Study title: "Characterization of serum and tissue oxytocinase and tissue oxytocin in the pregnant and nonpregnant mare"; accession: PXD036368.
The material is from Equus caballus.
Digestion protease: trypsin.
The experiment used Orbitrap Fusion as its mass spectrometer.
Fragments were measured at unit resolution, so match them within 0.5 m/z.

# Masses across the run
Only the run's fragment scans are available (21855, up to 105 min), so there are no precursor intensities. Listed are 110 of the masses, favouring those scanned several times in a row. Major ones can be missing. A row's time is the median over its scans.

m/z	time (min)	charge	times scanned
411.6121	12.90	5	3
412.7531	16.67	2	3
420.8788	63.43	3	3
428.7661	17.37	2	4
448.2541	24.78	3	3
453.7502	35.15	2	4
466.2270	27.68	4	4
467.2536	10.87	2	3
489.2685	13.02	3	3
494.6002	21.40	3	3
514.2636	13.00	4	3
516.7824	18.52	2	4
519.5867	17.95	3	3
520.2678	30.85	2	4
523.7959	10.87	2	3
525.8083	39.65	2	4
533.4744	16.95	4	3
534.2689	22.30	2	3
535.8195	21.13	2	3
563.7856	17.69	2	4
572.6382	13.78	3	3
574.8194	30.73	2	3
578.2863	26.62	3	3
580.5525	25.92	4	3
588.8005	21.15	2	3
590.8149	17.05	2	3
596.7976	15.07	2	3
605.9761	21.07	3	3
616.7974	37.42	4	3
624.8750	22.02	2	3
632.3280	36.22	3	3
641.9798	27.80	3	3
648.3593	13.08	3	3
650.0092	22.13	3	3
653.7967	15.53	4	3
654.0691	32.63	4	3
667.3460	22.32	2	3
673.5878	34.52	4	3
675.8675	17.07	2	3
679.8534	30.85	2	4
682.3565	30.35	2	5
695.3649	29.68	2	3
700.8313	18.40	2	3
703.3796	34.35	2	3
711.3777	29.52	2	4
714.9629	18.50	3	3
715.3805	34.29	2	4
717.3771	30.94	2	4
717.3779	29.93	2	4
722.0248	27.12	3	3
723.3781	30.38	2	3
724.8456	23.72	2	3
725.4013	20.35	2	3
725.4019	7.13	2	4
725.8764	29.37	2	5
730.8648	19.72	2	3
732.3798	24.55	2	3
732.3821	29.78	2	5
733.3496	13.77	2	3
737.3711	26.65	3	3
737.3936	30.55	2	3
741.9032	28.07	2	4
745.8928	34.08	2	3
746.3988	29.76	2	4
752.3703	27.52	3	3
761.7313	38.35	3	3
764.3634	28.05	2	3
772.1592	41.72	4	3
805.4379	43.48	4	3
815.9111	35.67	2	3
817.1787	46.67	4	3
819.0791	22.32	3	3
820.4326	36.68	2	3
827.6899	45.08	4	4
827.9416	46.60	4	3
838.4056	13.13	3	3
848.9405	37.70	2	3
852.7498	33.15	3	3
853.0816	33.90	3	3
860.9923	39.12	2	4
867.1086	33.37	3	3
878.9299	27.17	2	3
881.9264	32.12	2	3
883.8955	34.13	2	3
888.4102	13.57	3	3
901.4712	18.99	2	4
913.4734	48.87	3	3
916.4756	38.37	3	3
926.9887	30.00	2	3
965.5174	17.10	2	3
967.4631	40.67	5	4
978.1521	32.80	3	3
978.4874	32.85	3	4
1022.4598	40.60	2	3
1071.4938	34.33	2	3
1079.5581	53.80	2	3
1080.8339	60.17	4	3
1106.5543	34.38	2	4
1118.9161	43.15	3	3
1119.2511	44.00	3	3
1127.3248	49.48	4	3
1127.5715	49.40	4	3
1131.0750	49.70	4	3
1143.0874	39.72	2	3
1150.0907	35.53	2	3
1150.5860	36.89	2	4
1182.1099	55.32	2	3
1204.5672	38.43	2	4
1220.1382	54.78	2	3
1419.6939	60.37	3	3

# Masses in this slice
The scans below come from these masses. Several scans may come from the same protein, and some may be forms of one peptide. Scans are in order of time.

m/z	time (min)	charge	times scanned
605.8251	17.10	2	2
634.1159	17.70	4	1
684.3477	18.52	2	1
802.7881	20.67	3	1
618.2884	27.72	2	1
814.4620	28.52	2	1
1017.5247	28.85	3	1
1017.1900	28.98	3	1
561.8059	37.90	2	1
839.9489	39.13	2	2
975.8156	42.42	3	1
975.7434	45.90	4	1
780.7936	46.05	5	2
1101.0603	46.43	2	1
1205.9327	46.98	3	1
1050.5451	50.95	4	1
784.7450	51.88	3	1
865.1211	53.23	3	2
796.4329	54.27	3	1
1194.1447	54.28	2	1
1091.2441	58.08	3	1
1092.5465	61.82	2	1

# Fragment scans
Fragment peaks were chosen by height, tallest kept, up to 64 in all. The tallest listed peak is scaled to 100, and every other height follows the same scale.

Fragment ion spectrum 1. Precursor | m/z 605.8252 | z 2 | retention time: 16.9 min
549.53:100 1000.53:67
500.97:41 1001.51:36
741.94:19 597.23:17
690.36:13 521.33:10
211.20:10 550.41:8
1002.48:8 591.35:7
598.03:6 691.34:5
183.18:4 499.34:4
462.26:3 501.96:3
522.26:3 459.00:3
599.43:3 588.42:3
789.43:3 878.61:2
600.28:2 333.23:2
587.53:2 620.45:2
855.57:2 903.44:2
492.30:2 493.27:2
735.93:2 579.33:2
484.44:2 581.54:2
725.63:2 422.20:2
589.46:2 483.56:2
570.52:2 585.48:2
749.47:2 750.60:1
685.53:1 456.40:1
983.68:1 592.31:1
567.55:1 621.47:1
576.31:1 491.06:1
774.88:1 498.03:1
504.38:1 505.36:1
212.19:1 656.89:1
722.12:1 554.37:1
Annotated peaks:
  183.18 a2
  211.20 b2
  333.23 y3
  462.26 y4
  500.97 y9++
  521.33 b5
  522.26 b5 M+1
  549.53 y10++
  591.35 y5
  592.31 y5 M+1
  620.45 b6
  690.36 y6
  691.34 y6 M+1
  789.43 y7
  878.61 b8
  903.44 y8
  1000.53 y9
  1001.51 y9 M+1
ID: LPPNVVEESAR [99%]
Source protein: Alpha-2-macroglobulin (A2M, F6RI47)

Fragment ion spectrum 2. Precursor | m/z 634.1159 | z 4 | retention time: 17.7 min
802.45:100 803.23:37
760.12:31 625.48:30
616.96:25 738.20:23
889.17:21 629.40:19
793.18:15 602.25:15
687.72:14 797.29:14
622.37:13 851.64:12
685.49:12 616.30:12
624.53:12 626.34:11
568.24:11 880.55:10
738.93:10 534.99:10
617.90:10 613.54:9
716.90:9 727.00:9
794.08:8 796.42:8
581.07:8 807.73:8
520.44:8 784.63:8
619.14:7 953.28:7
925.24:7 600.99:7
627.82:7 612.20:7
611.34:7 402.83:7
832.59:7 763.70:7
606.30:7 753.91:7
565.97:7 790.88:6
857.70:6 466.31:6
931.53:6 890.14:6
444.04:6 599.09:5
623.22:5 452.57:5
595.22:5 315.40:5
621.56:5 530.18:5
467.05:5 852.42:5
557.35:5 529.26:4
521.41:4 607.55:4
Annotated peaks:
  568.24 y15+++ or b5-H2O
  581.07 b10++
  629.40 y6
  685.49 b6
  687.72 y12++ or y18+++
  716.90 y19+++
  738.20 y13++
  760.12 y20+++
  807.73 b14++
  832.59 b7
  851.64 y15++
  889.17 b15++
  925.24 y16++
  931.53 b8
  953.28 b16++
ID: KKESLVFVQTDKPIYKPGQTVK [99%]
Source protein: Alpha-2-macroglobulin (A2M, F6RI47)

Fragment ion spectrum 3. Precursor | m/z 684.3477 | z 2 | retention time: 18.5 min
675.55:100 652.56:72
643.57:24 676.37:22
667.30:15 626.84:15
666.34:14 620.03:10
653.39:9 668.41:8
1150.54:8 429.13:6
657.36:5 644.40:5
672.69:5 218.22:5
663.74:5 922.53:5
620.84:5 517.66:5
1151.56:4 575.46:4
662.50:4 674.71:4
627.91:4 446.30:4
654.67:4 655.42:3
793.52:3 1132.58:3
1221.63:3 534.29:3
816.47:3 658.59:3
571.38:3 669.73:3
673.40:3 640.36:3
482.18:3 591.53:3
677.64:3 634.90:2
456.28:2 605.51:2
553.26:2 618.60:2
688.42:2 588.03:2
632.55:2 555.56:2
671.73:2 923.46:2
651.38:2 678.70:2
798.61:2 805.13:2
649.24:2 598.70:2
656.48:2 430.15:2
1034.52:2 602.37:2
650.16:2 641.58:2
Annotated peaks:
  218.22 y2
  446.30 y4
  534.29 b5-H2O
  575.46 y5
  591.53 y10++
  620.03 y11++
  662.50 b6-H2O
  675.55 prec-H2O++
  688.42 y6
  793.52 b7
  798.61 y7-H2O
  816.47 y7
  922.53 b8
  923.46 b8 M+1
  1132.58 b10-H2O
  1150.54 b10
  1151.56 b10 M+1
ID: EGFAM(+15.99)KLEVEAK [99%]
Source protein: Alpha-2-macroglobulin (A2M, F6RI47)

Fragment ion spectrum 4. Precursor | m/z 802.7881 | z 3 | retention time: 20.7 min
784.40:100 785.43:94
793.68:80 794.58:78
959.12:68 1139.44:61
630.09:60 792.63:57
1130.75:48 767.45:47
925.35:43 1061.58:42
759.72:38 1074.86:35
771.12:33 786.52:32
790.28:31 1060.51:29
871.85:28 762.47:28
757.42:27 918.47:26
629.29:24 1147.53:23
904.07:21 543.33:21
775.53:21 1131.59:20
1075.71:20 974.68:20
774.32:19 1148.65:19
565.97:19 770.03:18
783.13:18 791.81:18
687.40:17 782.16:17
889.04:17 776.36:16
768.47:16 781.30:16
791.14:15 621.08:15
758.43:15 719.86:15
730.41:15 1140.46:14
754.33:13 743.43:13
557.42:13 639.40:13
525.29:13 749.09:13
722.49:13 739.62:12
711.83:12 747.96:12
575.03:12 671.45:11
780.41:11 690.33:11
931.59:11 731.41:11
Annotated peaks:
  629.29 y6
  630.09 y11++
  743.43 b13++
  757.42 y7
  758.43 y7 M+1
  759.72 y20+++
  889.04 b15++
  925.35 y16++
  931.59 b8
  974.68 y17++
  1074.86 y19++
  1139.44 y20++
  1147.53 b10
  1148.65 b10 M+1
ID: KESLVFVQTDKPIYKPGQTVK isolated at M+1 [99%]
Source protein: Alpha-2-macroglobulin (A2M, F6RI47)

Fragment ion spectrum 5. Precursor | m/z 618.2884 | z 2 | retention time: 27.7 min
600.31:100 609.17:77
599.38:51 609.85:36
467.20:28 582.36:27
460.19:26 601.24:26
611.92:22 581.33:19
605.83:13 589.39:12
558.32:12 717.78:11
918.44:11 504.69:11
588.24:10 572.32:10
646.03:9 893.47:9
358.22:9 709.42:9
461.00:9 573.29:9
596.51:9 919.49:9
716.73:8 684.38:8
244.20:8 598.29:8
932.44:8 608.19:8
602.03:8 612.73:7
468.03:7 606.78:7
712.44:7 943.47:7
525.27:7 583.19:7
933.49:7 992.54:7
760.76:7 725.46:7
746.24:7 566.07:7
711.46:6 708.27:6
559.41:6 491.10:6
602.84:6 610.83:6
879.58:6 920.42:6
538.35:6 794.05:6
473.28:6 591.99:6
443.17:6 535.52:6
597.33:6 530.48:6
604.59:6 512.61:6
Annotated peaks:
  244.20 y2 or b2
  358.22 y3
  473.28 y4
  588.24 a5
  598.29 b5-H2O
  599.38 b5-NH3
  609.17 prec-H2O++
  746.24 b6-NH3
  893.47 y7
ID: QDVSWFDNPK [99%]
Source protein: ATP binding cassette subfamily B member 1 (ABCB1, A0A3Q2KSZ8)

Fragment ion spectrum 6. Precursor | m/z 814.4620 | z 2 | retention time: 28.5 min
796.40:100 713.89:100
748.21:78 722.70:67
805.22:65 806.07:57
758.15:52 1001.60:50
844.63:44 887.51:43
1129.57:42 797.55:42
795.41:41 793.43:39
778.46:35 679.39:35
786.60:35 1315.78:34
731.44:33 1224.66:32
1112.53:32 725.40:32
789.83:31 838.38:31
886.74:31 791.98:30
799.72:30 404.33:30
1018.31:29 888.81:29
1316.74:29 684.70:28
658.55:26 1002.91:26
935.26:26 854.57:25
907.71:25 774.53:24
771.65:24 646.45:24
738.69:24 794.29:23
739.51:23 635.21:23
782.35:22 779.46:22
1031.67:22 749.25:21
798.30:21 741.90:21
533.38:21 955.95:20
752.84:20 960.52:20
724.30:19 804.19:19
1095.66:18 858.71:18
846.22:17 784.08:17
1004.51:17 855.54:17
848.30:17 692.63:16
Annotated peaks:
  404.33 y4
  533.38 y5
  646.45 y6
  658.55 y11++
  722.70 y12++
  724.30 b6-NH3
  758.15 y13++
  774.53 y7
  805.22 prec-H2O++
  854.57 b7
  855.54 b7 M+1
  887.51 y8
  1001.60 y9
  1095.66 b9
  1129.57 y10
  1224.66 b10
  1315.78 y11
  1316.74 y11 M+1
ID: IAQWQNLKLESGLK [99%]
Source protein: Alpha-2-macroglobulin (A2M, F6RI47)

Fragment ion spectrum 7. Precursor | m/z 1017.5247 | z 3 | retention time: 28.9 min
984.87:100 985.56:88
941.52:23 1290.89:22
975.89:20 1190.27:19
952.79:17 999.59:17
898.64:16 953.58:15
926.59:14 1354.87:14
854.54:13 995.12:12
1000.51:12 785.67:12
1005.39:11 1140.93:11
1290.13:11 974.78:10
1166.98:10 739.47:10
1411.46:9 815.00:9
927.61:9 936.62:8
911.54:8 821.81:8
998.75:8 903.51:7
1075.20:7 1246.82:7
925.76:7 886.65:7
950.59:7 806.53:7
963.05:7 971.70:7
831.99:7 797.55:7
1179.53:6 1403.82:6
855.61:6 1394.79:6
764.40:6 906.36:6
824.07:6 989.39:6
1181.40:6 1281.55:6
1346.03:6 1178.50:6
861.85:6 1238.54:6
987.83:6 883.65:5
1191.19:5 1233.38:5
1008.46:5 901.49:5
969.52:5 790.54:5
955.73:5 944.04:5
Annotated peaks:
  739.47 y12++
  854.54 y7
  855.61 y7 M+1
  901.49 b8
  941.52 y24+++
  1005.39 b18++
  1075.20 y18++
  1190.27 y20++
  1246.82 y21++
  1290.13 y22++
  1354.87 y23++
  1403.82 b24++
  1411.46 y24++
ID: EVLESLTEEAVKEDNSVHWTRPQKPK isolated at M+1 [99%]
Source protein: Alpha-2-macroglobulin (A2M, F6RI47)

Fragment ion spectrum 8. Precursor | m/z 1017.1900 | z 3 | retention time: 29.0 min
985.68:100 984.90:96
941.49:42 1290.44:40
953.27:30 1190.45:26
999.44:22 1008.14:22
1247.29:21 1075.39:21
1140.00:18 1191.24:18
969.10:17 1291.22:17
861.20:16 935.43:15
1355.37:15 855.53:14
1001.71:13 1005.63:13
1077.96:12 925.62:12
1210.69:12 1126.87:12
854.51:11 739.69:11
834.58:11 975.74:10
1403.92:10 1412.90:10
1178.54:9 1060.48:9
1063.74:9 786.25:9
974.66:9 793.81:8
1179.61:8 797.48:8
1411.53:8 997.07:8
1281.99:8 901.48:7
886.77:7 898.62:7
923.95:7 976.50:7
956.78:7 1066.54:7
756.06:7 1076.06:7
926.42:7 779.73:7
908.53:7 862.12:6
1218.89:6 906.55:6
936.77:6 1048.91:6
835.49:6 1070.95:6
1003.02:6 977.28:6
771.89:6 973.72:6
Annotated peaks:
  739.69 y12++
  854.51 y7
  901.48 b8
  925.62 y15++
  941.49 y24+++
  1005.63 b18++
  1075.39 y18++
  1140.00 y19++ or b20-H2O++
  1190.45 y20++
  1290.44 y22++
  1403.92 b24++
ID: EVLESLTEEAVKEDNSVHWTRPQKPK [99%]
Source protein: Alpha-2-macroglobulin (A2M, F6RI47)

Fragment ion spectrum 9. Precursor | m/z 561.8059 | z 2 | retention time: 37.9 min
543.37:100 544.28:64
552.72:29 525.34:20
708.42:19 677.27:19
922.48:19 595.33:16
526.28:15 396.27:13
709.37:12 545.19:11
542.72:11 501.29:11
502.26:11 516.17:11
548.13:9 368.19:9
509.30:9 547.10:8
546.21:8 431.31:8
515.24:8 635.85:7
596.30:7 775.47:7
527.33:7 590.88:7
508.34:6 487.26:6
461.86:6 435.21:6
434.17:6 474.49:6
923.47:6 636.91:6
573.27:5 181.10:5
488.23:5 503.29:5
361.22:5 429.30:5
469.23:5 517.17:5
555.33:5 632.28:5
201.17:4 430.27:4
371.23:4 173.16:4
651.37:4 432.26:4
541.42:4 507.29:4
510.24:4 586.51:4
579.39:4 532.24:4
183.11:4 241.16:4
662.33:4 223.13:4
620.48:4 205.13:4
Annotated peaks:
  173.16 a2
  183.11 b2-H2O
  201.17 b2
  429.30 y4-NH3
  431.31 b4-H2O
  509.30 y9-H2O++
  541.42 y5-H2O
  552.72 prec-H2O++
  677.27 b6
  775.47 y7
  922.48 y8
  923.47 y8 M+1
ID: SLFTDLVAEK [90%]
Source protein: Alpha-2-macroglobulin (A2M, F6RI47)

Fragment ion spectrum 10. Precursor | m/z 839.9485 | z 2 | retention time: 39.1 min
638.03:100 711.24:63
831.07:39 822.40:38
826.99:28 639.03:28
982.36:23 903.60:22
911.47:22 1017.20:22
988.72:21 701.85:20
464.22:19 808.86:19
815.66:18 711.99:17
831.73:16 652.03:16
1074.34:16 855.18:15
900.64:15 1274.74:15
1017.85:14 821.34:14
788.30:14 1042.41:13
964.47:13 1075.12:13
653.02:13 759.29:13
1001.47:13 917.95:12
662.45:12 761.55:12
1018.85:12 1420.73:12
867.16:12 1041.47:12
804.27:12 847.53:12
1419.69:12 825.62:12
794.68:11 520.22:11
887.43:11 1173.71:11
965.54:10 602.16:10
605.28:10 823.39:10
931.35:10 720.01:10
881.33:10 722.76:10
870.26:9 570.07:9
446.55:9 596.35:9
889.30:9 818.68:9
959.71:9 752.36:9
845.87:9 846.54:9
Annotated peaks:
  831.07 prec-H2O++
  1001.47 b9
  1173.71 b11
  1419.69 b13
  1420.73 b13 M+1
ID: GRSEGNTWLTAFVLK [90%]
Source protein: Alpha-2-macroglobulin (A2M, F6RI47)

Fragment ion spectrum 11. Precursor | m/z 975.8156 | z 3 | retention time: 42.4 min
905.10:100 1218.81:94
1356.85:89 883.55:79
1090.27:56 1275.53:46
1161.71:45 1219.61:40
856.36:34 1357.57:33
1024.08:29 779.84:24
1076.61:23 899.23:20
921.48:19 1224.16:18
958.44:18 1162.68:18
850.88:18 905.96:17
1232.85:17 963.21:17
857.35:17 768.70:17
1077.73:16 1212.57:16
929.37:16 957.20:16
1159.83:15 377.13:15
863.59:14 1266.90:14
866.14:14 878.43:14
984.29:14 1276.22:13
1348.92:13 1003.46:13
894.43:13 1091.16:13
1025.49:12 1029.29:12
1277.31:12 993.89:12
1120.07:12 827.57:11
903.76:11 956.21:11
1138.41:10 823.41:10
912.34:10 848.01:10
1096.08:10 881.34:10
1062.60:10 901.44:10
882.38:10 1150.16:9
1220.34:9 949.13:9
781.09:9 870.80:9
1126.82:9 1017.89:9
Annotated peaks:
  377.13 b3
  779.84 y13++
  878.43 y15++
  883.55 b16-H2O++
  905.10 y23+++
  921.48 b8 or y16++
  957.20 b17++
  1003.46 y17++
  1076.61 y18++
  1161.71 y20++
  1218.81 y21++
  1275.53 y22++
  1356.85 y23++
  1357.57 y11
ID: NVYINGIM(+15.99)YSPVSNTNEKDIYSFLK [90%]
Source protein: Alpha-2-macroglobulin (A2M, F6RI47)

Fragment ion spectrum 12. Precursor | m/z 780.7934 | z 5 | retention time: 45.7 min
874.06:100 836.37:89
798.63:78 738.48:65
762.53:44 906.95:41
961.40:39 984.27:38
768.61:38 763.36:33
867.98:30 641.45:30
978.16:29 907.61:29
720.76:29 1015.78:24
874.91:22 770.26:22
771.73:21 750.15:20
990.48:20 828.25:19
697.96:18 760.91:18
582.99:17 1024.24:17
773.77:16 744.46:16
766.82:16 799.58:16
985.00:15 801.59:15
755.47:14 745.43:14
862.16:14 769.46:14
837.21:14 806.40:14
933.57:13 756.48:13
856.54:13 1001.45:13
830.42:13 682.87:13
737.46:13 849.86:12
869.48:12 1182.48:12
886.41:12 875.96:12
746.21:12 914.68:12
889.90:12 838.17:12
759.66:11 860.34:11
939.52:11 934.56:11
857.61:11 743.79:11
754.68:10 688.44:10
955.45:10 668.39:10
Annotated peaks:
  668.39 y6
  755.47 y7
  798.63 y22+++
  836.37 y23+++
  856.54 y8
  874.06 y24+++
  906.95 y25+++
  961.40 y26+++
  1001.45 b10-H2O
  1182.48 b11
ID: APSAEVEM(+15.99)TSYVLLAYLTAHHTPTSEDLTSATHIVK [90%]
Source protein: Alpha-2-macroglobulin (A2M, F6RI47)

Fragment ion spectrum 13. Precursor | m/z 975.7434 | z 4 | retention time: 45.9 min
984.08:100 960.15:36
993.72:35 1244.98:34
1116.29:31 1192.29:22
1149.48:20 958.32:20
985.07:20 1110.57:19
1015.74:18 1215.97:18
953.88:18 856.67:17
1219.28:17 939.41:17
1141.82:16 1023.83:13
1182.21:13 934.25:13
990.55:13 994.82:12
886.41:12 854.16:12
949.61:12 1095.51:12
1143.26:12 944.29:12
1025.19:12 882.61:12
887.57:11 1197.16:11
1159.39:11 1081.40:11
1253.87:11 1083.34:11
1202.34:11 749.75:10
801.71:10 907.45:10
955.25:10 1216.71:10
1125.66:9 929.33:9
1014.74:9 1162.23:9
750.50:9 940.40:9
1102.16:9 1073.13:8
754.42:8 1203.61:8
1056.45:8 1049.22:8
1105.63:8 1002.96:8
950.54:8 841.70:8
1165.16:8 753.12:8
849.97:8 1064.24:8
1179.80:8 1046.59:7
Annotated peaks:
  856.67 y8
  1116.29 y30+++
  1197.16 y22++
  1253.87 y23++
ID: APSAEVEM(+15.99)TSYVLLAYLTAHHTPTSEDLTSATHIVK [25%]; else other [75%]
Source protein: Alpha-2-macroglobulin (A2M, F6RI47), if the peptide is right

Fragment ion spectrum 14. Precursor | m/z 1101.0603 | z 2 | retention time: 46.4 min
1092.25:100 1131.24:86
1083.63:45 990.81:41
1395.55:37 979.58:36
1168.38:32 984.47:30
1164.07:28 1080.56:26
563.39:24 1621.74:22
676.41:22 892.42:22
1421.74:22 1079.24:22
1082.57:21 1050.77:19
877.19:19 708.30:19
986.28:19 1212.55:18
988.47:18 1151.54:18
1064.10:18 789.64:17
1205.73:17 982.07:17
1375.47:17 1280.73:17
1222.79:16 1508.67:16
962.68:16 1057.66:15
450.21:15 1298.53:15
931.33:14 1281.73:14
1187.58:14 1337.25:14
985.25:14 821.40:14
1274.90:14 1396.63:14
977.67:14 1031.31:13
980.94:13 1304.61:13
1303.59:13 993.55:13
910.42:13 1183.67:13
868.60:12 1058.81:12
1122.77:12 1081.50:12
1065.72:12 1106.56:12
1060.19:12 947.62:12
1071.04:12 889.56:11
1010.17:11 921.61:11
Annotated peaks:
  450.21 b4-NH3
  563.39 b5-NH3
  676.41 b6-NH3
  708.30 y6
  821.40 y7
  892.42 y8
  921.61 b8
  979.58 y9
  988.47 y18++
  1080.56 y10
  1081.50 y10 M+1
  1092.25 prec-H2O++
  1151.54 y11
  1205.73 b11-NH3
  1222.79 b11
  1280.73 y12
  1281.73 y12 M+1
  1395.55 y13
  1396.63 y13 M+1
  1508.67 y14
  1621.74 y15
ID: QPQILLLDEATSALDTESEK [99%]
Source protein: ATP binding cassette subfamily B member 1 (ABCB1, A0A3Q2KSZ8)

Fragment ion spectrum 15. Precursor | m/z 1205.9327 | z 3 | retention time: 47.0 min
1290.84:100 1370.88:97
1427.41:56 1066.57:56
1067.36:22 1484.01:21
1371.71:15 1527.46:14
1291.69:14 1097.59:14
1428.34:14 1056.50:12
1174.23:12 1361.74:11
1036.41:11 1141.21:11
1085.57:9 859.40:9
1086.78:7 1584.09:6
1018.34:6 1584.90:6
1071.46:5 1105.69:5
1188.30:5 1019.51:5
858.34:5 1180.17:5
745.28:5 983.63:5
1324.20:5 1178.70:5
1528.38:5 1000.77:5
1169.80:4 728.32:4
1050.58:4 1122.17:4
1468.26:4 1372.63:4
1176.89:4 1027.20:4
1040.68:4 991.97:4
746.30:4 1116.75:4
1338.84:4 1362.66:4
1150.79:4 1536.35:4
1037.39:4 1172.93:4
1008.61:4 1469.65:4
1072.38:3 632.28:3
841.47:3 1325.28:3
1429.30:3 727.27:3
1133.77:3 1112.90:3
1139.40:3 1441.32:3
Annotated peaks:
  859.40 b8-NH3
  1036.41 b9
  1037.39 b9 M+1
  1056.50 y29+++
  1097.59 y10
  1141.21 y21++
  1290.84 y24++
  1338.84 y12
  1361.74 y25-H2O++
  1370.88 y25++
  1427.41 y26++
  1484.01 y27++
  1527.46 y28++
ID: EATFNSLLC(+57.02)PSDAEVSDQLSLKLPPNVVEESAR [90%]
Source protein: Alpha-2-macroglobulin (A2M, F6RI47)

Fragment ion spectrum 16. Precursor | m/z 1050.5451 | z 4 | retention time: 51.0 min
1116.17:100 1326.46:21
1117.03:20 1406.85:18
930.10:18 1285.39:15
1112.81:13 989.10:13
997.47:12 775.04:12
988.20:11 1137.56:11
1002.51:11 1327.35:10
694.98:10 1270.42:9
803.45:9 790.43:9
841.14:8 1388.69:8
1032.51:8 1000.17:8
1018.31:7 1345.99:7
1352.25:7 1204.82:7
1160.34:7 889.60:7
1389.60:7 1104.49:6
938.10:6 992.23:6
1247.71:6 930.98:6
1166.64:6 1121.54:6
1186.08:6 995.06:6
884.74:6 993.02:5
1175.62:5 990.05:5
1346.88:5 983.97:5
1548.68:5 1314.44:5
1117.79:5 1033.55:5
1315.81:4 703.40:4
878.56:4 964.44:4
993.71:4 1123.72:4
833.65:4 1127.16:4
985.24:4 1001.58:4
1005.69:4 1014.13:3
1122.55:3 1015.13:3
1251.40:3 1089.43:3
Annotated peaks:
  694.98 y13++
  775.04 y14++
  790.43 y7
  889.60 y8
  993.71 b9
  1089.43 y10
  1112.81 b20++ or y20++
  1137.56 b31+++
  1326.46 b24++
  1388.69 y13
  1389.60 y13 M+1
  1548.68 y14
ID: DTIIKPLLVEPEGLEKEATFNSLLC(+57.02)PSDAEVSDQLSLK [90%]
Source protein: Alpha-2-macroglobulin (A2M, F6RI47)

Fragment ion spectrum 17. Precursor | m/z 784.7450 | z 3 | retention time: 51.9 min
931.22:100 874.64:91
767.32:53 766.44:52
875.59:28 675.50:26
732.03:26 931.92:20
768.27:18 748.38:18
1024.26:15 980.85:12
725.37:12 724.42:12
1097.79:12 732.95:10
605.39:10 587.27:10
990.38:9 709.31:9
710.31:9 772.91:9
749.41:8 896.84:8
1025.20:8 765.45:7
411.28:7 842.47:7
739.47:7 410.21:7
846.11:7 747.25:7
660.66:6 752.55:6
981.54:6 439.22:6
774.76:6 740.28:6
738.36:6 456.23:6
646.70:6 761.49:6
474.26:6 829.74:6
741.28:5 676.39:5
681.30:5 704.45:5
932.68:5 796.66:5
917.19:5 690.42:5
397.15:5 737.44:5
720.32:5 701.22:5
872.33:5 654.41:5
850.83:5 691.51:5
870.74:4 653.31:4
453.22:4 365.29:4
Annotated peaks:
  474.26 b5-H2O
  587.27 b6-H2O
  605.39 b6
  675.50 y12++
  732.03 y13++
  846.11 y15++
  874.64 y16++
  931.22 y17++
  980.85 y18++
  990.38 b19++
  1024.26 y19++
  1097.79 y20++
ID: ASFSVLGDILGSAM(+15.99)RDTQNLLK [99%]
Source protein: Alpha-2-macroglobulin (A2M, F6RI47)

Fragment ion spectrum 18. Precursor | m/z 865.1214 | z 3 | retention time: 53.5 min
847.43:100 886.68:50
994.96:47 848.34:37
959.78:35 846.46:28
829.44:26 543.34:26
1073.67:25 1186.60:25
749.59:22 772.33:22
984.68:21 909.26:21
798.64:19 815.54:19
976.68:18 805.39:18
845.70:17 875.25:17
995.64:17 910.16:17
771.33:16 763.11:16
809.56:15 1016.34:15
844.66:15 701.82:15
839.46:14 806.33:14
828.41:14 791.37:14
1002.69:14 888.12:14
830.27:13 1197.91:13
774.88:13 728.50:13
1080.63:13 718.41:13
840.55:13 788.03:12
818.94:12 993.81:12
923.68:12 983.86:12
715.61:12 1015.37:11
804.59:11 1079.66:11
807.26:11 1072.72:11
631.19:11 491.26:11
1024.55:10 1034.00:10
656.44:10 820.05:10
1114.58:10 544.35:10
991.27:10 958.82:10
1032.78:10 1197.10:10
Annotated peaks:
  718.41 y6
  829.44 b8-H2O
  830.27 b8-H2O M+1
  847.43 b8
  848.34 b8 M+1
  1114.58 y9
  1197.10 y20++
ID: SLFTDLVAEKDLFHC(+57.02)VSFIVPR [90%]
Source protein: Alpha-2-macroglobulin (A2M, F6RI47)

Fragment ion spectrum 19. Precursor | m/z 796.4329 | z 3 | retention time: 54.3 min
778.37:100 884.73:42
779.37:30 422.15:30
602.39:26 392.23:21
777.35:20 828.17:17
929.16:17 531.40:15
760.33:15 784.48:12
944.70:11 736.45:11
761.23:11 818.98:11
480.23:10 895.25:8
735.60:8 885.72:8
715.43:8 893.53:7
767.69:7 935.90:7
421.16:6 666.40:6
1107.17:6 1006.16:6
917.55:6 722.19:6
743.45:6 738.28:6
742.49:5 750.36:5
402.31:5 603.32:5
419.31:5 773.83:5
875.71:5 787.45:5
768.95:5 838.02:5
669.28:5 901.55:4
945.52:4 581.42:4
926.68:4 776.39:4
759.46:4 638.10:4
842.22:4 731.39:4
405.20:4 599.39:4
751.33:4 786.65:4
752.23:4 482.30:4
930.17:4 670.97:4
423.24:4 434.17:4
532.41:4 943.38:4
Annotated peaks:
  402.31 y3
  482.30 b5-H2O
  531.40 y4
  532.41 y4 M+1
  581.42 b6-H2O
  599.39 b6
  602.39 y5
  603.32 y5 M+1
  715.43 y6
  777.35 b15-H2O++
  787.45 y14++
  828.17 b16-H2O++
  884.73 b17-H2O++
  917.55 y8
  929.16 b18++
  943.38 b9
  944.70 y17++
ID: EITGVVSQEPVLFATTIAENIR [90%]
Source protein: ATP binding cassette subfamily B member 1 (ABCB1, A0A3Q2KSZ8)

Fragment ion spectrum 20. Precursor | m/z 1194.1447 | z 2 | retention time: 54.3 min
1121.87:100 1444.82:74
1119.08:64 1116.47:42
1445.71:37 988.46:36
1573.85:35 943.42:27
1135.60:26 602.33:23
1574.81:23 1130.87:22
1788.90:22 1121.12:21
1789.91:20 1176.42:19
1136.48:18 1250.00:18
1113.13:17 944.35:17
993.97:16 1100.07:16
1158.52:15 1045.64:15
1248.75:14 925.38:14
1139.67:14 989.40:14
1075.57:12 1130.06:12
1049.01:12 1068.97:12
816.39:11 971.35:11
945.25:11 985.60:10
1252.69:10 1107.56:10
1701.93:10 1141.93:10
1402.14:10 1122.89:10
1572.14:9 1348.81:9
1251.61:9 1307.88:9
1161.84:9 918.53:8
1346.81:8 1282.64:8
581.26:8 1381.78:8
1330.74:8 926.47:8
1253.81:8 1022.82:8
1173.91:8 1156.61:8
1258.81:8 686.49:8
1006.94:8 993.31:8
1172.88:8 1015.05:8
Annotated peaks:
  581.26 b6-H2O
  602.33 y5
  686.49 b7
  816.39 y7
  925.38 b9-H2O
  943.42 b9
  944.35 b9 M+1
  988.46 y9
  989.40 y9 M+1
  993.97 y18++
  1022.82 y19++
  1135.60 y10
  1136.48 y10 M+1
  1139.67 b11
  1248.75 y11
  1252.69 b12
  1253.81 b12 M+1
  1330.74 y12-NH3
  1381.78 b13-H2O
  1444.82 y13
  1445.71 y13 M+1
  1573.85 y14
  1574.81 y14 M+1
  1701.93 y15
  1788.90 y16
  1789.91 y16 M+1
ID: EITGVVSQEPVLFATTIAENIR [99%]
Source protein: ATP binding cassette subfamily B member 1 (ABCB1, A0A3Q2KSZ8)

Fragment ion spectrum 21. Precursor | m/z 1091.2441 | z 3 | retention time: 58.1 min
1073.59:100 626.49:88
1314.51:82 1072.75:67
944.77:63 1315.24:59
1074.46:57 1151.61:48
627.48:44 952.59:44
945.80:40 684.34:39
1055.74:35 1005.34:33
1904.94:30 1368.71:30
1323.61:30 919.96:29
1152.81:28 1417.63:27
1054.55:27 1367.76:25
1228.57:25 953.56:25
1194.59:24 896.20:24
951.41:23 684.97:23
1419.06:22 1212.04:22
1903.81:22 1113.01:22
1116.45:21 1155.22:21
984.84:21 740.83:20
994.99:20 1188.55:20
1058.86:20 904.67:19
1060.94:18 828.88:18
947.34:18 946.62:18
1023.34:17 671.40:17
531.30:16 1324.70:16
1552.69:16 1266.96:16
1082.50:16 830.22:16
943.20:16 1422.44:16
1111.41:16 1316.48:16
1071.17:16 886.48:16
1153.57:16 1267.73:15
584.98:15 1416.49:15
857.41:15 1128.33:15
Annotated peaks:
  626.49 y6
  627.48 y6 M+1
  684.34 y14++
  740.83 y15++
  896.20 b16++
  952.59 b17++
  1054.55 a10
  1082.50 b10
  1188.55 y23++
  1228.57 b11-NH3
  1266.96 b24++
  1314.51 b25-H2O++ or b12-H2O
  1323.61 b25++
  1367.76 y14
  1903.81 b17
  1904.94 b17 M+1
ID: AAVLVQQWVSYSDTELIPAAC(+57.02)GATLPALGLR isolated at M+1 [55%]; else other [45%]
Source protein: Valine--tRNA ligase (VARS1, F6UXK2), if the peptide is right

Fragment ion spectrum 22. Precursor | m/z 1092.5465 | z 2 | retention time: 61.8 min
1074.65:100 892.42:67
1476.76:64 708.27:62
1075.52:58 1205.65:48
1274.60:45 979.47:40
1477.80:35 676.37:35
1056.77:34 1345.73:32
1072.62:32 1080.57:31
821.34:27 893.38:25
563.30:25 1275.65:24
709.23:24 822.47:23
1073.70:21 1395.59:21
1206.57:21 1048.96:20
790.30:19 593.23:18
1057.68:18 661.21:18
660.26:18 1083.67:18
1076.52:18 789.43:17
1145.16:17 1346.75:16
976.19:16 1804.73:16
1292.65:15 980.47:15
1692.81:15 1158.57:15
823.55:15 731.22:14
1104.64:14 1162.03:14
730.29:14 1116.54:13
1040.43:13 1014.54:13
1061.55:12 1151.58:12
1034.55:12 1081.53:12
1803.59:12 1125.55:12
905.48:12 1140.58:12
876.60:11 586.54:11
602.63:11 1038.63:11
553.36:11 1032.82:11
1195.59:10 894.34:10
Relative to scan 14, this peptide measures about 17.03 Da lighter. The peaks in common include that scan's y6, y7, y8, y9, y10, y11 and y13. Moved by the same mass: that scan's b11 to 1205.65.
Annotated peaks:
  563.30 b5
  593.23 y5
  676.37 b6
  708.27 y6
  709.23 y6 M+1
  789.43 b7
  821.34 y7
  876.60 a8
  892.42 y8
  893.38 y8 M+1
  979.47 y9
  980.47 y9 M+1
  1080.57 y10
  1081.53 y10 M+1
  1083.67 prec-H2O++
  1104.64 b10
  1151.58 y11
  1205.65 b11
  1206.57 b11 M+1
  1274.60 b12-H2O
  1292.65 b12
  1345.73 b13-H2O
  1346.75 b13-H2O M+1
  1395.59 y13
  1476.76 b14
  1477.80 b14 M+1
  1692.81 b16
ID: (-17.03)-QPQILLLDEATSALDTESEK [99%]
Source protein: ATP binding cassette subfamily B member 1 (ABCB1, A0A3Q2KSZ8)

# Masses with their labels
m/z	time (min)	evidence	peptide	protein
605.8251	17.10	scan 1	LPPNVVEESAR	A2M
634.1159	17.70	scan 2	KKESLVFVQTDKPIYKPGQTVK	A2M
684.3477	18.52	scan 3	EGFAM(+15.99)KLEVEAK	A2M
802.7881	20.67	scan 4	KESLVFVQTDKPIYKPGQTVK isolated at M+1	A2M
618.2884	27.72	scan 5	QDVSWFDNPK	ABCB1
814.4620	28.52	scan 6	IAQWQNLKLESGLK	A2M
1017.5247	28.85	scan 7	EVLESLTEEAVKEDNSVHWTRPQKPK isolated at M+1	A2M
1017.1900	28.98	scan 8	EVLESLTEEAVKEDNSVHWTRPQKPK	A2M
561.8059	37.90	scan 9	SLFTDLVAEK	A2M
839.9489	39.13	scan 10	GRSEGNTWLTAFVLK	A2M
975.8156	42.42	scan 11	NVYINGIM(+15.99)YSPVSNTNEKDIYSFLK	A2M
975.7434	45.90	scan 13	APSAEVEM(+15.99)TSYVLLAYLTAHHTPTSEDLTSATHIVK (only a guess)	A2M, if the peptide is right
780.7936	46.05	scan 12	APSAEVEM(+15.99)TSYVLLAYLTAHHTPTSEDLTSATHIVK	A2M
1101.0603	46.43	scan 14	QPQILLLDEATSALDTESEK	ABCB1
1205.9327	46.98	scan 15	EATFNSLLC(+57.02)PSDAEVSDQLSLKLPPNVVEESAR	A2M
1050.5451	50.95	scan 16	DTIIKPLLVEPEGLEKEATFNSLLC(+57.02)PSDAEVSDQLSLK	A2M
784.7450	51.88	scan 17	ASFSVLGDILGSAM(+15.99)RDTQNLLK	A2M
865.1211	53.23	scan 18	SLFTDLVAEKDLFHC(+57.02)VSFIVPR	A2M
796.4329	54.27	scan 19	EITGVVSQEPVLFATTIAENIR	ABCB1
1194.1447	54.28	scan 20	EITGVVSQEPVLFATTIAENIR	ABCB1
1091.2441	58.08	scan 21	AAVLVQQWVSYSDTELIPAAC(+57.02)GATLPALGLR isolated at M+1 (uncertain)	VARS1, if the peptide is right
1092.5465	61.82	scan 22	(-17.03)-QPQILLLDEATSALDTESEK	ABCB1

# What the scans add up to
- Scans 1, 2, 3, 4, 6, 7, 8, 9, 10, 11, 12, 15, 16, 17 and 18: 14 peptides of Alpha-2-macroglobulin (A2M, F6RI47). These scans cover residues 72-93, 124-145, 175-188, 314-325, 649-673, 900-970, 1036-1050, 1168-1193 and 1204-1239 of its 1476 residues. Scan 13 may belong here too.
- Scans 5, 14, 19, 20 and 22: 3 peptides of ATP binding cassette subfamily B member 1 (ABCB1, A0A3Q2KSZ8). These scans cover residues 464-485, 795-804 and 1189-1208 of its 1275 residues.